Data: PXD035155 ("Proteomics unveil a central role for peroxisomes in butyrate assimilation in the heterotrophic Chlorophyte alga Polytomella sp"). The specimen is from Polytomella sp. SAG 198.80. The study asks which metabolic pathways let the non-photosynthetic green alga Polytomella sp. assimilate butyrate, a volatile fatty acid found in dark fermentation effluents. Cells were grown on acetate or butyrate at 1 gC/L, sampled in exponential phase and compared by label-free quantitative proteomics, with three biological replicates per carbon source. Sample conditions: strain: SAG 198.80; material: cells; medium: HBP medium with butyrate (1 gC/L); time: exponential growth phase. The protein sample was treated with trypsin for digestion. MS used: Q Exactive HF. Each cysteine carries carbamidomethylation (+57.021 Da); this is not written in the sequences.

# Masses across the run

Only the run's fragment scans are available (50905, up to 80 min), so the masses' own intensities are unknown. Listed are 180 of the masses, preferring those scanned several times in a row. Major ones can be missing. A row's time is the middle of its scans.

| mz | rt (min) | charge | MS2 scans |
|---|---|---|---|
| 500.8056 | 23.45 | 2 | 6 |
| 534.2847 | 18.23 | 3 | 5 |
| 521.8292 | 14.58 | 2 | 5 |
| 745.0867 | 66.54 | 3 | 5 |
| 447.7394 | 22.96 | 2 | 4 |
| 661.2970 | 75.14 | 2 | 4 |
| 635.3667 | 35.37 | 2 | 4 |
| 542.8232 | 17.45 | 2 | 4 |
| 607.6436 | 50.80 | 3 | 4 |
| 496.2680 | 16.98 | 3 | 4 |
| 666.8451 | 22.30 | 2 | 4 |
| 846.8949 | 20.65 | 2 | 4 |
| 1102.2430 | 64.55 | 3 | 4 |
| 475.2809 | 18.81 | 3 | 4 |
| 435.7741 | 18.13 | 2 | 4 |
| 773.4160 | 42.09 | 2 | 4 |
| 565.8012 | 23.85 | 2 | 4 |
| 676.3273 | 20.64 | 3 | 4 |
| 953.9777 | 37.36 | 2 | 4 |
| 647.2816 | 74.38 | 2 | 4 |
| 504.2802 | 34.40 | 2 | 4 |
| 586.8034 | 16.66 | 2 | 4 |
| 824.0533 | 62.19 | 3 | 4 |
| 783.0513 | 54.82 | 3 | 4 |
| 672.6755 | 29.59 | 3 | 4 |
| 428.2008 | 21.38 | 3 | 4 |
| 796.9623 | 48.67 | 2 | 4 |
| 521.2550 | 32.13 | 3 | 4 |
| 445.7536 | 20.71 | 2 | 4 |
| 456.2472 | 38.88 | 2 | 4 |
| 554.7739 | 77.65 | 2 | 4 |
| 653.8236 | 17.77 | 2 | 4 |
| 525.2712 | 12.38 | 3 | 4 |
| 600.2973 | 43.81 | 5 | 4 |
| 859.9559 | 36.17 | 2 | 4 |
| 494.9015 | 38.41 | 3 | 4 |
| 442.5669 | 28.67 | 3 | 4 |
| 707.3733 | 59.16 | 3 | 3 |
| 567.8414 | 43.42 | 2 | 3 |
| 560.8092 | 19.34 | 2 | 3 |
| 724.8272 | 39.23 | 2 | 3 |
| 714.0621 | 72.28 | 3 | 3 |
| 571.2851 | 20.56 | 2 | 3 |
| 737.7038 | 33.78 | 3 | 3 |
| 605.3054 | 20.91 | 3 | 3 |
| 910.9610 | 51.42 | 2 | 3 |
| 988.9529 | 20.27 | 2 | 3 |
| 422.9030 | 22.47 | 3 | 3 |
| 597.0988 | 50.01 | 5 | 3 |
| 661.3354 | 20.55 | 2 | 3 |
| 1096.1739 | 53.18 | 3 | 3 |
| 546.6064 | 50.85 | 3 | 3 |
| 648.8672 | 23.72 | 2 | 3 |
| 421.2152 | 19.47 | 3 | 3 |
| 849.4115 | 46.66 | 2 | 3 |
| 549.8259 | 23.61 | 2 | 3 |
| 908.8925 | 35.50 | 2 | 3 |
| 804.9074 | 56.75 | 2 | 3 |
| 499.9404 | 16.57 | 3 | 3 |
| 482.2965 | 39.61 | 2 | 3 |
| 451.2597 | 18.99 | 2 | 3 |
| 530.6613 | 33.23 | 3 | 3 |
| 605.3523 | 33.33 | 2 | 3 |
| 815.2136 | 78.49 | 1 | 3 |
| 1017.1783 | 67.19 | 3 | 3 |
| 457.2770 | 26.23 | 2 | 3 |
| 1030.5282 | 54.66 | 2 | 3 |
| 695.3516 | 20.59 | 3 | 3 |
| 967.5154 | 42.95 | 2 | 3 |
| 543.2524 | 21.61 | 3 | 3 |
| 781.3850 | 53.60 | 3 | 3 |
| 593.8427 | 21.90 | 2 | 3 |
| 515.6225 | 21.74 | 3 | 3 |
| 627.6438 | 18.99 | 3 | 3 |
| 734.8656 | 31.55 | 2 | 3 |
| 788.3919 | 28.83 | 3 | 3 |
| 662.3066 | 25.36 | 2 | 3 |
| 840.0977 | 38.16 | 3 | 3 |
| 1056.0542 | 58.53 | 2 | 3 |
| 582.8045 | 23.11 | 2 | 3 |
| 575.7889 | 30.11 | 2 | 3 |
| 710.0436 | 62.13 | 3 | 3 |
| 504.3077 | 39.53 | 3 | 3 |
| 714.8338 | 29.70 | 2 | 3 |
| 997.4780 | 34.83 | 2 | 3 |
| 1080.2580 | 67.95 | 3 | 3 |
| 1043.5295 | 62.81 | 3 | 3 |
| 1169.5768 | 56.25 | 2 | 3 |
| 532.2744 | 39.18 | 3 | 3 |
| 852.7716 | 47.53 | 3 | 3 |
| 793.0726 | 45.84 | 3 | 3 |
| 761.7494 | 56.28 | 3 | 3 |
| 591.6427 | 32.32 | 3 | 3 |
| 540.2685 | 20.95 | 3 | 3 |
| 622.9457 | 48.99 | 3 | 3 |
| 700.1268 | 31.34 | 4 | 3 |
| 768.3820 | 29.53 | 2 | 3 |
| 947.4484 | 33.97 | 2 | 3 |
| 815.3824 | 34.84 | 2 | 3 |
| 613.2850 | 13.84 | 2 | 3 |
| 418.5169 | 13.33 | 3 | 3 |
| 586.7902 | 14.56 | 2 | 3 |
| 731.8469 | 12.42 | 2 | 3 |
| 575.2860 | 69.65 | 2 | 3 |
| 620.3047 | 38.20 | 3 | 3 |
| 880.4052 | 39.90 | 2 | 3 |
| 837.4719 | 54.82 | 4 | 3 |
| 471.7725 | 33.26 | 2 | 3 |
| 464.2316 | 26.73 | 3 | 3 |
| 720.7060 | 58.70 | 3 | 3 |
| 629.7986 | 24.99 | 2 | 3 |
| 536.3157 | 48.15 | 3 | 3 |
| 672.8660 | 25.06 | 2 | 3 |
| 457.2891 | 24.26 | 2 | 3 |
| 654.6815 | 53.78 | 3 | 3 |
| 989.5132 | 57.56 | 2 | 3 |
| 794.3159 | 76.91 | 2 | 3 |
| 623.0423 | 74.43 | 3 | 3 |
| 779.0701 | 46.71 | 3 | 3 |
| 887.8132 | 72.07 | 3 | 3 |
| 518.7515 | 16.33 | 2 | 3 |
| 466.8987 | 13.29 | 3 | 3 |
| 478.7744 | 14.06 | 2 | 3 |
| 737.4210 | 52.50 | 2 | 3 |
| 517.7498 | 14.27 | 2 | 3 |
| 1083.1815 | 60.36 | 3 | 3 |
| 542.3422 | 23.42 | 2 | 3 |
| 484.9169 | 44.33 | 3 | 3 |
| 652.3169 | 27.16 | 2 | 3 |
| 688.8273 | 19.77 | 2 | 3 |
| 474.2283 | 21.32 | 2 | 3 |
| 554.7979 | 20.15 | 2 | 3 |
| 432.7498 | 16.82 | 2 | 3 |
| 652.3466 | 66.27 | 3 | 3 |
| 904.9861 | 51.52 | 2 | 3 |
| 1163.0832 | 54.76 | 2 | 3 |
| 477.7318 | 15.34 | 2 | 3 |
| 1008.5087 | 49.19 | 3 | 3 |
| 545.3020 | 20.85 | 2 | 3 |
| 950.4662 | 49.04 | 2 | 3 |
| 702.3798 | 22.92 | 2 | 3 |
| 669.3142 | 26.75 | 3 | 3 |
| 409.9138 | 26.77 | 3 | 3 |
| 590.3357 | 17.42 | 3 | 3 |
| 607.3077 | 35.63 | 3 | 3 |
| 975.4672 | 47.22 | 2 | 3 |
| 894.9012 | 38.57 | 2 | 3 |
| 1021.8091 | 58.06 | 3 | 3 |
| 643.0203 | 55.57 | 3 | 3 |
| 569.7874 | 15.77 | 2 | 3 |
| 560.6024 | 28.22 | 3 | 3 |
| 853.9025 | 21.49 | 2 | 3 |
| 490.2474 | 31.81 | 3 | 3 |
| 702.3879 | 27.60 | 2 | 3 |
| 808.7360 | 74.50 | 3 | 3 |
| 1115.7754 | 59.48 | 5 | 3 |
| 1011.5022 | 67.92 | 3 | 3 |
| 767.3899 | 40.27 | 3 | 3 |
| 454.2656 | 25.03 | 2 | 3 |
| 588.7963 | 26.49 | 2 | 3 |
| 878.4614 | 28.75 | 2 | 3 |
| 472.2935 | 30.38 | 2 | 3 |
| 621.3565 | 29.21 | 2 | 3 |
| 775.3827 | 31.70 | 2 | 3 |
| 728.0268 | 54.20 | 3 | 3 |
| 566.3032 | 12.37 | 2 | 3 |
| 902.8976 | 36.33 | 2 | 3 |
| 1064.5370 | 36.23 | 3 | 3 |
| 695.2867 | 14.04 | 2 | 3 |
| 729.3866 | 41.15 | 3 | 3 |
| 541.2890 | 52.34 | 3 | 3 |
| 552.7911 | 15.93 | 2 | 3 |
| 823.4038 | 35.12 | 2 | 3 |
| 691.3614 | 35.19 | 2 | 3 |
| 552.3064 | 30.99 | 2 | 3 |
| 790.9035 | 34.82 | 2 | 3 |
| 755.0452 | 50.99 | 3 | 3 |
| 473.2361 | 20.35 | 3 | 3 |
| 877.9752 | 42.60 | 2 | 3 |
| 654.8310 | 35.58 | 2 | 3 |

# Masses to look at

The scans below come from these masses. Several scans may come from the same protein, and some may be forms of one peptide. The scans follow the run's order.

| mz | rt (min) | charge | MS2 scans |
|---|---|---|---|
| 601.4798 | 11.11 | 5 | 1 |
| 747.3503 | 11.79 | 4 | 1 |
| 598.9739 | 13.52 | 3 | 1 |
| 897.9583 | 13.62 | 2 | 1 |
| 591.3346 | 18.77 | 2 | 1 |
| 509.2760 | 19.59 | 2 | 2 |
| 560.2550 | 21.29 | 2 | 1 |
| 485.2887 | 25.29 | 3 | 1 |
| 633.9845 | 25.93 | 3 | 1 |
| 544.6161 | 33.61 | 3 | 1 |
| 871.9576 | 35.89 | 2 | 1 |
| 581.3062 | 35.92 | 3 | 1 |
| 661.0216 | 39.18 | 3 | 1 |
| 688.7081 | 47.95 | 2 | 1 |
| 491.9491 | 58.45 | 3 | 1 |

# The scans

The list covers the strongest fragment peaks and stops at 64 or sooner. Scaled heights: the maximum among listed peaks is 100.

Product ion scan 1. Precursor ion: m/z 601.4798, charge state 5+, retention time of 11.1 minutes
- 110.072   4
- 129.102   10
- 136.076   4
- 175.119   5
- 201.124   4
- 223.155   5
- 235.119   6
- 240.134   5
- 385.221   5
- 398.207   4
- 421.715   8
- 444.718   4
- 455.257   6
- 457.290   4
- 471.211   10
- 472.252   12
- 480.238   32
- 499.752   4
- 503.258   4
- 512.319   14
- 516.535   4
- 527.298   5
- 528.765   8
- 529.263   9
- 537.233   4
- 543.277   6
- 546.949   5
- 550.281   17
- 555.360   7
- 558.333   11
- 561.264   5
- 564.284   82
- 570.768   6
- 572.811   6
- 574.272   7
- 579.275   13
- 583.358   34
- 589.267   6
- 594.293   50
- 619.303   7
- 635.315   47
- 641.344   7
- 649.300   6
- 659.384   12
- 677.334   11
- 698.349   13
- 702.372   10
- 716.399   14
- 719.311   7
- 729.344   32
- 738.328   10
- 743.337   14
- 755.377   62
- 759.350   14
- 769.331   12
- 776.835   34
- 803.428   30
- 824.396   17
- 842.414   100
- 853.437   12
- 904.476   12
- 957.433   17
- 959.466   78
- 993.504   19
Labelled peaks: 110.072 imm(H) | 129.102 y1-H2O | 201.124 b2 | 240.134 APA internal | 385.221 y3 | 421.715 y7++ | 444.718 b8++ | 472.252 y4 | 480.238 b9++ | 528.765 b10++ | 529.263 b10++ M+1 | 564.284 b11++ | 635.315 b13++ | 702.372 b6 | 769.331 y14++ | 824.396 y7-H2O | 842.414 y7 | 957.433 y8 | 959.466 b9
Assignment: TVVHQHEGAPAAAPVSSSDGM(+15.99)DPCISHTK with an M+1 precursor, fairly high, 90%
Protein: CHCH domain-containing protein (PPAR00522_LOCUS16366, A0A7S0YJP9, Polytomella parva)

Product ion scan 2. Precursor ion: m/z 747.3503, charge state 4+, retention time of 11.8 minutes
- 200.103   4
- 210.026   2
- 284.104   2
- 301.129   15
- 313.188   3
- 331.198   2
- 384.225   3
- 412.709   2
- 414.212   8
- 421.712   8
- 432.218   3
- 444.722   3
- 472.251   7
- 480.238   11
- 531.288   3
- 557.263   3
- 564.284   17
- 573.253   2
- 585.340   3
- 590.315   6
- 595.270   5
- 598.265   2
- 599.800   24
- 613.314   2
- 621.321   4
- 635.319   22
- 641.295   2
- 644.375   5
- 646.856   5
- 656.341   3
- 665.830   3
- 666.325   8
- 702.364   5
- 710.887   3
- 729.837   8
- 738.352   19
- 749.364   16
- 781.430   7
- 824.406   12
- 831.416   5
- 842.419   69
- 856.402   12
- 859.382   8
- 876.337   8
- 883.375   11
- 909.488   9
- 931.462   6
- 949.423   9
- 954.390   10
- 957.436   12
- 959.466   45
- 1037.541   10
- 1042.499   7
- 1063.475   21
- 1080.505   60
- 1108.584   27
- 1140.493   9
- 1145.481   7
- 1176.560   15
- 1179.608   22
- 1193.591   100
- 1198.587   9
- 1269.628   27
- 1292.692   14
Labelled peaks: 412.709 y7-H2O++ | 421.712 y7++ | 444.722 b8++ | 472.251 y4 | 480.238 b9++ | 564.284 b11++ | 573.253 y10++ | 585.340 y5 | 599.800 b12++ | 635.319 b13++ | 702.364 b6 | 824.406 y7-H2O | 831.416 b7 | 842.419 y7 | 859.382 y16++ | 957.436 y8 | 959.466 b9 | 1198.587 b12 | 1269.628 b13
Assignment: TVVHQHEGAPAAAPVSSSDGMDPCISHTK, fairly high, 90%
Protein: CHCH domain-containing protein (PPAR00522_LOCUS16366, A0A7S0YJP9, Polytomella parva)

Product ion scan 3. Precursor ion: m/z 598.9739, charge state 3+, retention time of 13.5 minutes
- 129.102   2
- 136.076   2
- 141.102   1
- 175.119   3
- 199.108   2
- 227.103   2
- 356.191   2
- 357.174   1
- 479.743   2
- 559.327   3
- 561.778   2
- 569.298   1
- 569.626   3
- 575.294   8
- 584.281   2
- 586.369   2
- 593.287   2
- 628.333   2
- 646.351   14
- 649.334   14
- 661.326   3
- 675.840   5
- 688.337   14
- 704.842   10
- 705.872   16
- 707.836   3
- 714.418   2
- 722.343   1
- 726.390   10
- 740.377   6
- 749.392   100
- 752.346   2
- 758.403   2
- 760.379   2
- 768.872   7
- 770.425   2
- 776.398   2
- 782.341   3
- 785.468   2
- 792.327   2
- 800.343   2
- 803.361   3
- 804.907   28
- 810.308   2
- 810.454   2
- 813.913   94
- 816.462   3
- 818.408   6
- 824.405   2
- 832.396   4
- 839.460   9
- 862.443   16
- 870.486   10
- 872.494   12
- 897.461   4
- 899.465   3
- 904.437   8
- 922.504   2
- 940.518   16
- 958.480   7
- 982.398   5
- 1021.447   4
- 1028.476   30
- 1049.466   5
Labelled peaks: 141.102 a2 | 175.119 y1 | 199.108 PT internal | 227.103 PE internal | 356.191 y3-NH3 | 575.294 y16+++ | 584.281 y5-NH3 | 649.334 y12++ | 688.337 y6 | 705.872 y13++ | 749.392 y14++ | 760.379 b15++ | 803.361 y7 | 804.907 y15-H2O++ | 813.913 y15++ | 862.443 y16++ | 1028.476 y10
Assignment: APESLLRPGADSNNPTR, high, 99%
Protein: coproporphyrinogen oxidase (A6XGX0, Polytomella parva)

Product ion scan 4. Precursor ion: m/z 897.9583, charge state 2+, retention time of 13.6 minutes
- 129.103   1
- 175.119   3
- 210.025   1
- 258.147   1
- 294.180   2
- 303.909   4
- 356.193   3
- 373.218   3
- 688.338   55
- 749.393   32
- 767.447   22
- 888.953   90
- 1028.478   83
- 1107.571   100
Same neutral mass as scan 3, at another charge and at about the same time. Recurring here: that scan's y1, y6, y10 and y14++.
Labelled peaks: 175.119 y1 | 356.193 y3-NH3 | 373.218 y3 | 688.338 y6 | 749.393 y14++ | 767.447 b7 | 888.953 precursor-H2O++ | 1028.478 y10 | 1107.571 b11
Assignment: APESLLRPGADSNNPTR, fairly high, 90%
Protein: coproporphyrinogen oxidase (A6XGX0, Polytomella parva)

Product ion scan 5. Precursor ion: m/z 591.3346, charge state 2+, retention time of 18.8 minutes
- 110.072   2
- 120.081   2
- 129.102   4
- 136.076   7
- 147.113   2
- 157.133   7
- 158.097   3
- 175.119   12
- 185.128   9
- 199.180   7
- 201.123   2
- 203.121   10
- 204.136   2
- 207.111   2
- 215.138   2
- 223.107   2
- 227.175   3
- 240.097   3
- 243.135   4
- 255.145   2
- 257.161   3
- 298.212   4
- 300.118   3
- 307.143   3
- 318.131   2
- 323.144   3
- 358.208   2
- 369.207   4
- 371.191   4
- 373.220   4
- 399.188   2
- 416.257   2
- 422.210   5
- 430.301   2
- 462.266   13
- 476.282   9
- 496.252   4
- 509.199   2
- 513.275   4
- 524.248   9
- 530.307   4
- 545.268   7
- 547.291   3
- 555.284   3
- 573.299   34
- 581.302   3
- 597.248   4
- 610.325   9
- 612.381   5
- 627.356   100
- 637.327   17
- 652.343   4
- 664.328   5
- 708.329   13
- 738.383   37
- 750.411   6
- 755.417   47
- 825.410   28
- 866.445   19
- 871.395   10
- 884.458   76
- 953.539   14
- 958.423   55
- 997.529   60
Labelled peaks: 157.133 a2 | 175.119 y1 | 185.128 b2 | 199.180 LL-CO internal | 215.138 LE-CO internal | 227.175 LL internal | 243.135 LE internal | 298.212 b3 | 371.191 LEQ internal | 416.257 y4 | 513.275 y5-NH3 | 530.307 y5 | 610.325 y6-NH3 | 627.356 y6 | 738.383 y7-NH3 | 755.417 y7 | 866.445 y8-H2O | 884.458 y8
Assignment: ALLEQPNGIAR, high, 99%
Protein: Clp R domain-containing protein (PPAR00522_LOCUS20450, A0A7S0YRK3, Polytomella parva)

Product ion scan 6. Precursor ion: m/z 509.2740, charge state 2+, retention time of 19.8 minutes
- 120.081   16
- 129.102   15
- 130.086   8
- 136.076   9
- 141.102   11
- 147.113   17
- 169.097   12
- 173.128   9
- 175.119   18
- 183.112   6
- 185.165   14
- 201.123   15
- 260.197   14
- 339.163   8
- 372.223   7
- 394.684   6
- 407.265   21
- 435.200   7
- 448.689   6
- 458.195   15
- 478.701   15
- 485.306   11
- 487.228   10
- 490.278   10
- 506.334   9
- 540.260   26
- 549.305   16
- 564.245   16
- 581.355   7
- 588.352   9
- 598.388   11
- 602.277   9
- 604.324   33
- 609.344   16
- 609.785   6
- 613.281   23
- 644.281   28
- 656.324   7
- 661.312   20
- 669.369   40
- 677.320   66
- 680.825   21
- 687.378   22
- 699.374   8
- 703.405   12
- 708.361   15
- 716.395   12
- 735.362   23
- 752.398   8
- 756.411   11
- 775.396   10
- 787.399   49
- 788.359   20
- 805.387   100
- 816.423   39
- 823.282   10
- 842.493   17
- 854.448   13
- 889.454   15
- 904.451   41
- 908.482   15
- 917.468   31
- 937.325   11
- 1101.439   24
Labelled peaks: 175.119 y1 | 185.165 a2 | 339.163 y5++ | 394.684 y6-NH3++ | 435.200 y3 | 564.245 y4 | 677.320 y5 | 788.359 y6-NH3 | 805.387 y6 | 904.451 y7
Assignment: IVQLEMER, high, 99%
Protein: Clp R domain-containing protein (PPAR00522_LOCUS20450, A0A7S0YRK3, Polytomella parva)

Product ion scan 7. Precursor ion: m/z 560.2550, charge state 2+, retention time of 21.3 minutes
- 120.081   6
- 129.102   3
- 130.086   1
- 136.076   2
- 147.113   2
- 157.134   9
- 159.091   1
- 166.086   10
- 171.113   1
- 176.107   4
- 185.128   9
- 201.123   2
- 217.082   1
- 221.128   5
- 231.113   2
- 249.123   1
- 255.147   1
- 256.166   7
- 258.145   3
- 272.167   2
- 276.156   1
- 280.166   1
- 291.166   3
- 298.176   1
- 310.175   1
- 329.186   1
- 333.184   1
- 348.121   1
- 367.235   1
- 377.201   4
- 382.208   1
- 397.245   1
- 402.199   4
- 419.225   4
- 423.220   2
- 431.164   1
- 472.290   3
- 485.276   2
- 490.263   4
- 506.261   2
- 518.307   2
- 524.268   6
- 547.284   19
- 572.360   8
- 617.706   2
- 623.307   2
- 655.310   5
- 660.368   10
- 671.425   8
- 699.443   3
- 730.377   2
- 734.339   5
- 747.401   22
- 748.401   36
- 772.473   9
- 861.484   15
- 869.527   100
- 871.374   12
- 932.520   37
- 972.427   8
Labelled peaks: 120.081 imm(F) | 129.102 y1-H2O | 130.086 y1-NH3 | 147.113 y1 | 221.128 a2 | 231.113 b2-H2O | 249.123 b2 | 258.145 y2-H2O | 276.156 y2 | 377.201 y3 | 506.261 y4-H2O | 524.268 y4 | 655.310 y5 | 871.374 y7 | 972.427 y8
Assignment: FTSEMFTEK, fairly high, 90%
Protein: Clp R domain-containing protein (PPAR00522_LOCUS20450, A0A7S0YRK3, Polytomella parva)

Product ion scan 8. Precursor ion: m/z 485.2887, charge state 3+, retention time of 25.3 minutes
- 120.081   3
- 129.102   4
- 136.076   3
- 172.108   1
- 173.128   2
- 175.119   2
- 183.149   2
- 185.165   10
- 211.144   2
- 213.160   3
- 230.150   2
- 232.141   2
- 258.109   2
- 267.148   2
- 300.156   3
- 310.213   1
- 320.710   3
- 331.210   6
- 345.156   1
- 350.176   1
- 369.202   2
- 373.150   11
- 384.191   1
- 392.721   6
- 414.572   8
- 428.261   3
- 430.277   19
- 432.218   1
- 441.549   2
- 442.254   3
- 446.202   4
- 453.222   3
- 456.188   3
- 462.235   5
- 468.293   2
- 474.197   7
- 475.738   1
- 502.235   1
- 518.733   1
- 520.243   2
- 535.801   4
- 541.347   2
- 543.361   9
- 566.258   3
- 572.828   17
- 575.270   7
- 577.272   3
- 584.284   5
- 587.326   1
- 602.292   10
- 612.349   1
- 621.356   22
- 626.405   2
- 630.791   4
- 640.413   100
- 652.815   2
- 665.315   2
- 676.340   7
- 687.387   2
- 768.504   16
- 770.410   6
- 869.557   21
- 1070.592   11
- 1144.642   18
Labelled peaks: 175.119 y1 | 183.149 a2 | 211.144 b2 | 331.210 y3 | 430.277 y4 | 541.347 y5-NH3 | 768.504 y7
Assignment: LPM(+15.99)AEKLPKVGVR, low, 50%
Protein: Hydantoinase A/oxoprolinase domain-containing protein (PPAR00522_LOCUS18789, A0A7S0YPR3, Polytomella parva), if the peptide is right

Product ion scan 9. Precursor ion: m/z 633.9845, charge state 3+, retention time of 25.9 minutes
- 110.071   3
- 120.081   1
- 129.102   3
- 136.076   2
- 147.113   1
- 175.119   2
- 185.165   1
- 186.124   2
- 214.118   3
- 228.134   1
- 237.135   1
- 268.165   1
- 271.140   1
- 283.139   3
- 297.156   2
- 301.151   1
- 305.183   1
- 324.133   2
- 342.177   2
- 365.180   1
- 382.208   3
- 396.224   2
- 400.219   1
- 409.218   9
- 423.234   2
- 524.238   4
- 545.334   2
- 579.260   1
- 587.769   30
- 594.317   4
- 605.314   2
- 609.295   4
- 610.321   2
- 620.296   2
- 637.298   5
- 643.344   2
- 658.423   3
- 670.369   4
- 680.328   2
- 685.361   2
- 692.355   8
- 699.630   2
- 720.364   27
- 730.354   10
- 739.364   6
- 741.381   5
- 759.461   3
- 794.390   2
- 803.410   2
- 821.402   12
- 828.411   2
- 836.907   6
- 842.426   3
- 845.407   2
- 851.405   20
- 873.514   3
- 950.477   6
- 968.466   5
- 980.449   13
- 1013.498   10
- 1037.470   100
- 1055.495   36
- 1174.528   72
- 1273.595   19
Labelled peaks: 110.071 imm(H) | 136.076 imm(Y) | 175.119 y1 | 186.124 VN-CO internal | 214.118 VN internal | 228.134 b3 | 237.135 VH internal | 271.140 GVN internal | 283.139 NVS-H2O internal | 301.151 NVS internal | 342.177 b4 | 400.219 VNVS internal | 409.218 y3 | 423.234 b5-H2O | 579.260 y10-NH3++ | 587.769 y10++ | 610.321 b7-NH3 | 637.298 y11++ | 720.364 y6 | 730.354 y13++ | 836.907 y15++ | 851.405 y7 | 980.449 y8 | 1037.470 y9 | 1174.528 y10 | 1273.595 y11
Assignment: AGVNVSVVHGEMPVDAYR, high, 99%
Protein: coproporphyrinogen oxidase (A6XGX0, Polytomella parva)
Probably co-isolated: VLSFESSETLR (2+), giving 692.355 y6 | 821.402 y7 | 968.466 y8 | 1055.495 y9

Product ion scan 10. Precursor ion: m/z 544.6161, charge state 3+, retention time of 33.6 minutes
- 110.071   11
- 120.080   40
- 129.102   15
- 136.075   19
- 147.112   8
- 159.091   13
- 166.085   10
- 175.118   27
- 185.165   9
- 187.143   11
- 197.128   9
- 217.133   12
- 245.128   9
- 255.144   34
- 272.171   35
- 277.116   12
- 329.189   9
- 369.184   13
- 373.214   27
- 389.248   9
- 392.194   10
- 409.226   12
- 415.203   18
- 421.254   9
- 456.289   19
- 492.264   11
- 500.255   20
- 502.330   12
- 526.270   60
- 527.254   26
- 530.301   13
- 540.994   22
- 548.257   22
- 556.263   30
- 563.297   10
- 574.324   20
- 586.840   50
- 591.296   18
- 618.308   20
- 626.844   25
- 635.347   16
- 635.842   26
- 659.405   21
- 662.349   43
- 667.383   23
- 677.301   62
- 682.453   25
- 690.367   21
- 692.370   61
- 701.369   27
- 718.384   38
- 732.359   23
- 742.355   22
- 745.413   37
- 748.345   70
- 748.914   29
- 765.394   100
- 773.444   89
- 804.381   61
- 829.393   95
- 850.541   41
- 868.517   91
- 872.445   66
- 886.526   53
Labelled peaks: 110.071 imm(H) | 120.080 imm(F) | 175.118 y1 | 197.128 b2 | 255.144 y2-NH3 | 272.171 y2 | 392.194 PFF internal | 409.226 y3 | 415.203 y7++ | 492.264 y4-CH4SO | 500.255 y9++ | 527.254 y10-NH3++ | 556.263 y4 | 690.367 b7 | 742.355 y6 | 765.394 y7-CH4SO | 829.393 y7
Assignment: VPFFAAGISSVM(+15.99)HPR, high, 99%
Protein: coproporphyrinogen oxidase (A6XGX0, Polytomella parva)

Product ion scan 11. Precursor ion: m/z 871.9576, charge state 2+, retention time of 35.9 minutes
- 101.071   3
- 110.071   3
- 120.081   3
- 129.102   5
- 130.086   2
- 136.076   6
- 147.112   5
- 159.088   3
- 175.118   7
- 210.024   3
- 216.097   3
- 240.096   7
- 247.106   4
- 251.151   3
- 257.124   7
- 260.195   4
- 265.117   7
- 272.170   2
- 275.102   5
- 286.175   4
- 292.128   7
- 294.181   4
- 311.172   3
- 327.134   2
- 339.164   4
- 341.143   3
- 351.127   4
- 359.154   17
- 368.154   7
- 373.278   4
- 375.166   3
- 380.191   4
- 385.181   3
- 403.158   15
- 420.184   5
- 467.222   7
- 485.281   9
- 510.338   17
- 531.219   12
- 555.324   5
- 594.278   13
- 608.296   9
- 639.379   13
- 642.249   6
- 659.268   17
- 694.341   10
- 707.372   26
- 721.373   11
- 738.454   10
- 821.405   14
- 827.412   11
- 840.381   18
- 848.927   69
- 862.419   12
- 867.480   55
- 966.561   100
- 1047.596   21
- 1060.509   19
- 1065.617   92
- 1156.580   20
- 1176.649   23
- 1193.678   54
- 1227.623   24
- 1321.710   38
Labelled peaks: 101.071 imm(Q) | 110.071 imm(H) | 129.102 y1-H2O | 130.086 y1-NH3 | 136.076 imm(Y) | 147.112 y1 | 251.151 HL internal | 257.124 QQ internal | 260.195 y2 | 265.117 a2 | 275.102 b2-H2O | 292.128 YQ internal | 373.278 y3 | 380.191 EHL internal | 385.181 QQQ internal | 403.158 b3-H2O | 420.184 YQQ internal | 510.338 y4 | 531.219 b4-H2O | 639.379 y5 | 659.268 b5-H2O | 738.454 y6 | 867.480 y7 | 966.561 y8 | 1065.617 y9 | 1176.649 y10-NH3 | 1193.678 y10
Assignment: EYQQQVVEVEHLLK with an M+1 precursor, high, 99%
Protein: Clp R domain-containing protein (PPAR00522_LOCUS20450, A0A7S0YRK3, Polytomella parva)

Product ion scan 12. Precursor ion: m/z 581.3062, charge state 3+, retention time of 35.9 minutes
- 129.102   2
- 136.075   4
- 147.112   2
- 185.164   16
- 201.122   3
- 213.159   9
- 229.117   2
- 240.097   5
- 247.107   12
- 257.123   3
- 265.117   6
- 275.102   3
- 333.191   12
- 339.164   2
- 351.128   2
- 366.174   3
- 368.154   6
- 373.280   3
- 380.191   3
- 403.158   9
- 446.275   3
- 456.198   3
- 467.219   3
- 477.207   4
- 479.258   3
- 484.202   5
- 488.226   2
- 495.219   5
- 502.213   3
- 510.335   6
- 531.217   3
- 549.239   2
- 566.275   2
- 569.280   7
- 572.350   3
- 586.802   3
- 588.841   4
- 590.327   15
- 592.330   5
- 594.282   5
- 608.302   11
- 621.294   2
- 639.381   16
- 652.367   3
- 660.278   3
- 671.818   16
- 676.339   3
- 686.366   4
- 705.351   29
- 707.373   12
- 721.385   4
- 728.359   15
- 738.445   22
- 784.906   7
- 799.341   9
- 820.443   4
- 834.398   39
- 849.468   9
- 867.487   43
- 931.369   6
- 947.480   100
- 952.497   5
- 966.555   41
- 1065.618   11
Labelled peaks: 129.102 y1-H2O | 136.075 imm(Y) | 147.112 y1 | 265.117 a2 | 275.102 b2-H2O | 366.174 VEH internal | 373.280 y3 | 380.191 EHL internal | 403.158 b3-H2O | 479.258 VEHL internal | 495.219 EVEH internal | 510.335 y4 | 531.217 b4-H2O | 549.239 b4 | 588.841 y10-NH3++ | 639.381 y5 | 652.367 y11-H2O++ | 738.445 y6 | 849.468 y7-H2O | 867.487 y7 | 966.555 y8 | 1065.618 y9
Assignment: EYQQQVVEVEHLLK, high, 99%
Protein: Clp R domain-containing protein (PPAR00522_LOCUS20450, A0A7S0YRK3, Polytomella parva)

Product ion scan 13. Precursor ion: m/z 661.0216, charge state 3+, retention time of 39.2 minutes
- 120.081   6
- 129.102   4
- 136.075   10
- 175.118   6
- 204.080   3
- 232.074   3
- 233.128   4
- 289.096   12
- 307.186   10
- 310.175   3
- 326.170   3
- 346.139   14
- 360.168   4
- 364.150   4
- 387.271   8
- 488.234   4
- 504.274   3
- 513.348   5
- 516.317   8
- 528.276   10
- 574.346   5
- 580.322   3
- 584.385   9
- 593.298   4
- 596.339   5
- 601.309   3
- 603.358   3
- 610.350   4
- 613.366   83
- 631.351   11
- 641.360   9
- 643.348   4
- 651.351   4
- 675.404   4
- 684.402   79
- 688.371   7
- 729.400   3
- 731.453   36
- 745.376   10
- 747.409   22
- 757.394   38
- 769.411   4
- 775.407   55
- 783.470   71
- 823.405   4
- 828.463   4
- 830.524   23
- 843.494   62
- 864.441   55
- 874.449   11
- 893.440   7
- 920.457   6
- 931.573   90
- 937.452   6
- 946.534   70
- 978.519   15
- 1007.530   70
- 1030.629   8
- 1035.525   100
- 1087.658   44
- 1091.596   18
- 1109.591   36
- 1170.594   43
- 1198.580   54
Labelled peaks: 120.081 imm(F) | 136.075 imm(Y) | 175.118 y1 | 307.186 y5++ | 326.170 PEV internal | 387.271 y3 | 516.317 y4 | 596.339 y5-NH3 | 603.358 a5 | 613.366 y5 | 631.351 b5 | 684.402 y6 | 688.371 b6 | 747.409 a7 | 757.394 b7-H2O | 775.407 b7 | 783.470 y7 | 946.534 y8 | 1007.530 a9 | 1035.525 b9 | 1109.591 y9 | 1170.594 a10 | 1198.580 b10
Assignment: FRDLVGSPYYVAPEVLR, high, 99%
Protein: Calcium-dependent protein kinase (PPAR00522_LOCUS6329, A0A7S0URY2, Polytomella parva)

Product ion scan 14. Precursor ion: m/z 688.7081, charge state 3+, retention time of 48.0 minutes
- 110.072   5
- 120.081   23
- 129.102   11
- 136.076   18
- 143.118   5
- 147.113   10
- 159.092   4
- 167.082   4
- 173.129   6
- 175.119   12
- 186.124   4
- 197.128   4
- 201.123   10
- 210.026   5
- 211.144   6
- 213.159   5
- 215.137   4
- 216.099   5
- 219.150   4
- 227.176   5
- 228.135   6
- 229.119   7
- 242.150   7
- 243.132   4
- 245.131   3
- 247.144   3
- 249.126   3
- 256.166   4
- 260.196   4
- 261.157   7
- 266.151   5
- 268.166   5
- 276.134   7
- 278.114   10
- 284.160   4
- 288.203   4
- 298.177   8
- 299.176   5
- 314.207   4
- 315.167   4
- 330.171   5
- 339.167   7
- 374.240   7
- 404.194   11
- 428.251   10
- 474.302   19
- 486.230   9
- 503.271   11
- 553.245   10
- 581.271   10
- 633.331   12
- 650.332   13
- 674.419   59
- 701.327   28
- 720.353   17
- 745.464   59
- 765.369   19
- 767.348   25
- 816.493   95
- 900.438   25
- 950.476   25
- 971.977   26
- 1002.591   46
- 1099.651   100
Labelled peaks: 120.081 imm(F) | 173.129 TV-CO internal | 175.119 y1 | 201.123 TV internal | 213.159 VL internal | 219.150 VF-CO internal | 228.135 QV internal | 242.150 VAA internal | 247.144 VF internal | 266.151 PSV-H2O internal | 276.134 b2 | 284.160 PSV internal | 288.203 y2 | 404.194 b3 | 474.302 y4 | 486.230 b4-NH3 | 503.271 b4 | 650.332 b5 | 674.419 y6 | 745.464 y7 | 816.493 y8 | 1002.591 y10 | 1099.651 y11
Assignment: FQQVFVSEPSVAATVSVLR, high, 99%
Protein: Clp R domain-containing protein (PPAR00522_LOCUS20450, A0A7S0YRK3, Polytomella parva)

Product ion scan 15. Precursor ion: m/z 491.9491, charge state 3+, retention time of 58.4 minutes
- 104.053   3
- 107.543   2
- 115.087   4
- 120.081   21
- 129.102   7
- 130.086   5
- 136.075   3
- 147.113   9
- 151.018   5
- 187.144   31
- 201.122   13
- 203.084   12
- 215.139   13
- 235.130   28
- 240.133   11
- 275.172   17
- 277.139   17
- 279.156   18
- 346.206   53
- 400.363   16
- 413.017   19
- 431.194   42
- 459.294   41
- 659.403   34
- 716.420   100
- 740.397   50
Labelled peaks: 104.053 imm(M) | 129.102 y1-H2O | 130.086 y1-NH3 | 147.113 y1 | 187.144 a2 | 201.122 y2-NH3 | 203.084 MA internal | 215.139 b2 | 275.172 y3 | 346.206 y4 | 431.194 MALD internal | 459.294 y5 | 659.403 y7 | 716.420 y8 | 740.397 b7-H2O
Assignment: TLMALDLGSLIAGAK, high, 99%
Protein: Clp R domain-containing protein (PPAR00522_LOCUS20450, A0A7S0YRK3, Polytomella parva)

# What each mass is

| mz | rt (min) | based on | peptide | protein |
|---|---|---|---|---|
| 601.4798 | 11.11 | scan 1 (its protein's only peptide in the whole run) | TVVHQHEGAPAAAPVSSSDGM(+15.99)DPCISHTK with an M+1 precursor | CHCH domain-containing protein (A0A7S0YJP9) (rests on one peptide) |
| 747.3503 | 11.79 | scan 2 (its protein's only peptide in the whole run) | TVVHQHEGAPAAAPVSSSDGMDPCISHTK | CHCH domain-containing protein (A0A7S0YJP9) (rests on one peptide) |
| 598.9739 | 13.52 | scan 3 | APESLLRPGADSNNPTR | coproporphyrinogen oxidase (A6XGX0) |
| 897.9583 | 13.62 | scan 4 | APESLLRPGADSNNPTR | coproporphyrinogen oxidase (A6XGX0) |
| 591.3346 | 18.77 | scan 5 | ALLEQPNGIAR | Clp R domain-containing protein (A0A7S0YRK3) |
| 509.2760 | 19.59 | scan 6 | IVQLEMER | Clp R domain-containing protein (A0A7S0YRK3) |
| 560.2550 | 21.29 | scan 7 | FTSEMFTEK | Clp R domain-containing protein (A0A7S0YRK3) |
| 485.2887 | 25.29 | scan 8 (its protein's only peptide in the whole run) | LPM(+15.99)AEKLPKVGVR (uncertain) | Hydantoinase A/oxoprolinase domain-containing protein (A0A7S0YPR3), if the peptide is right (rests on one peptide) |
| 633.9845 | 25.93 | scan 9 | AGVNVSVVHGEMPVDAYR | coproporphyrinogen oxidase (A6XGX0) |
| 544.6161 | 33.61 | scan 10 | VPFFAAGISSVM(+15.99)HPR | coproporphyrinogen oxidase (A6XGX0) |
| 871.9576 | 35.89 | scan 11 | EYQQQVVEVEHLLK with an M+1 precursor | Clp R domain-containing protein (A0A7S0YRK3) |
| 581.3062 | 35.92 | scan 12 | EYQQQVVEVEHLLK | Clp R domain-containing protein (A0A7S0YRK3) |
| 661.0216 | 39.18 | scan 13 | FRDLVGSPYYVAPEVLR | Calcium-dependent protein kinase (A0A7S0URY2) |
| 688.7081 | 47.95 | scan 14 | FQQVFVSEPSVAATVSVLR | Clp R domain-containing protein (A0A7S0YRK3) |
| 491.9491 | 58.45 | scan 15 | TLMALDLGSLIAGAK | Clp R domain-containing protein (A0A7S0YRK3) |

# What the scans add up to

- Scans 3, 4, 9 and 10: 3 peptides of coproporphyrinogen oxidase (A6XGX0, Polytomella parva). These scans cover residues 14-30, 83-100 and 117-131 of its 193 residues.
- Scans 5, 6, 7, 11, 12, 14 and 15: 6 peptides of Clp R domain-containing protein (PPAR00522_LOCUS20450, A0A7S0YRK3, Polytomella parva). These scans cover residues 102-110, 124-148, 344-358, 441-459 and 527-534 of its 549 residues.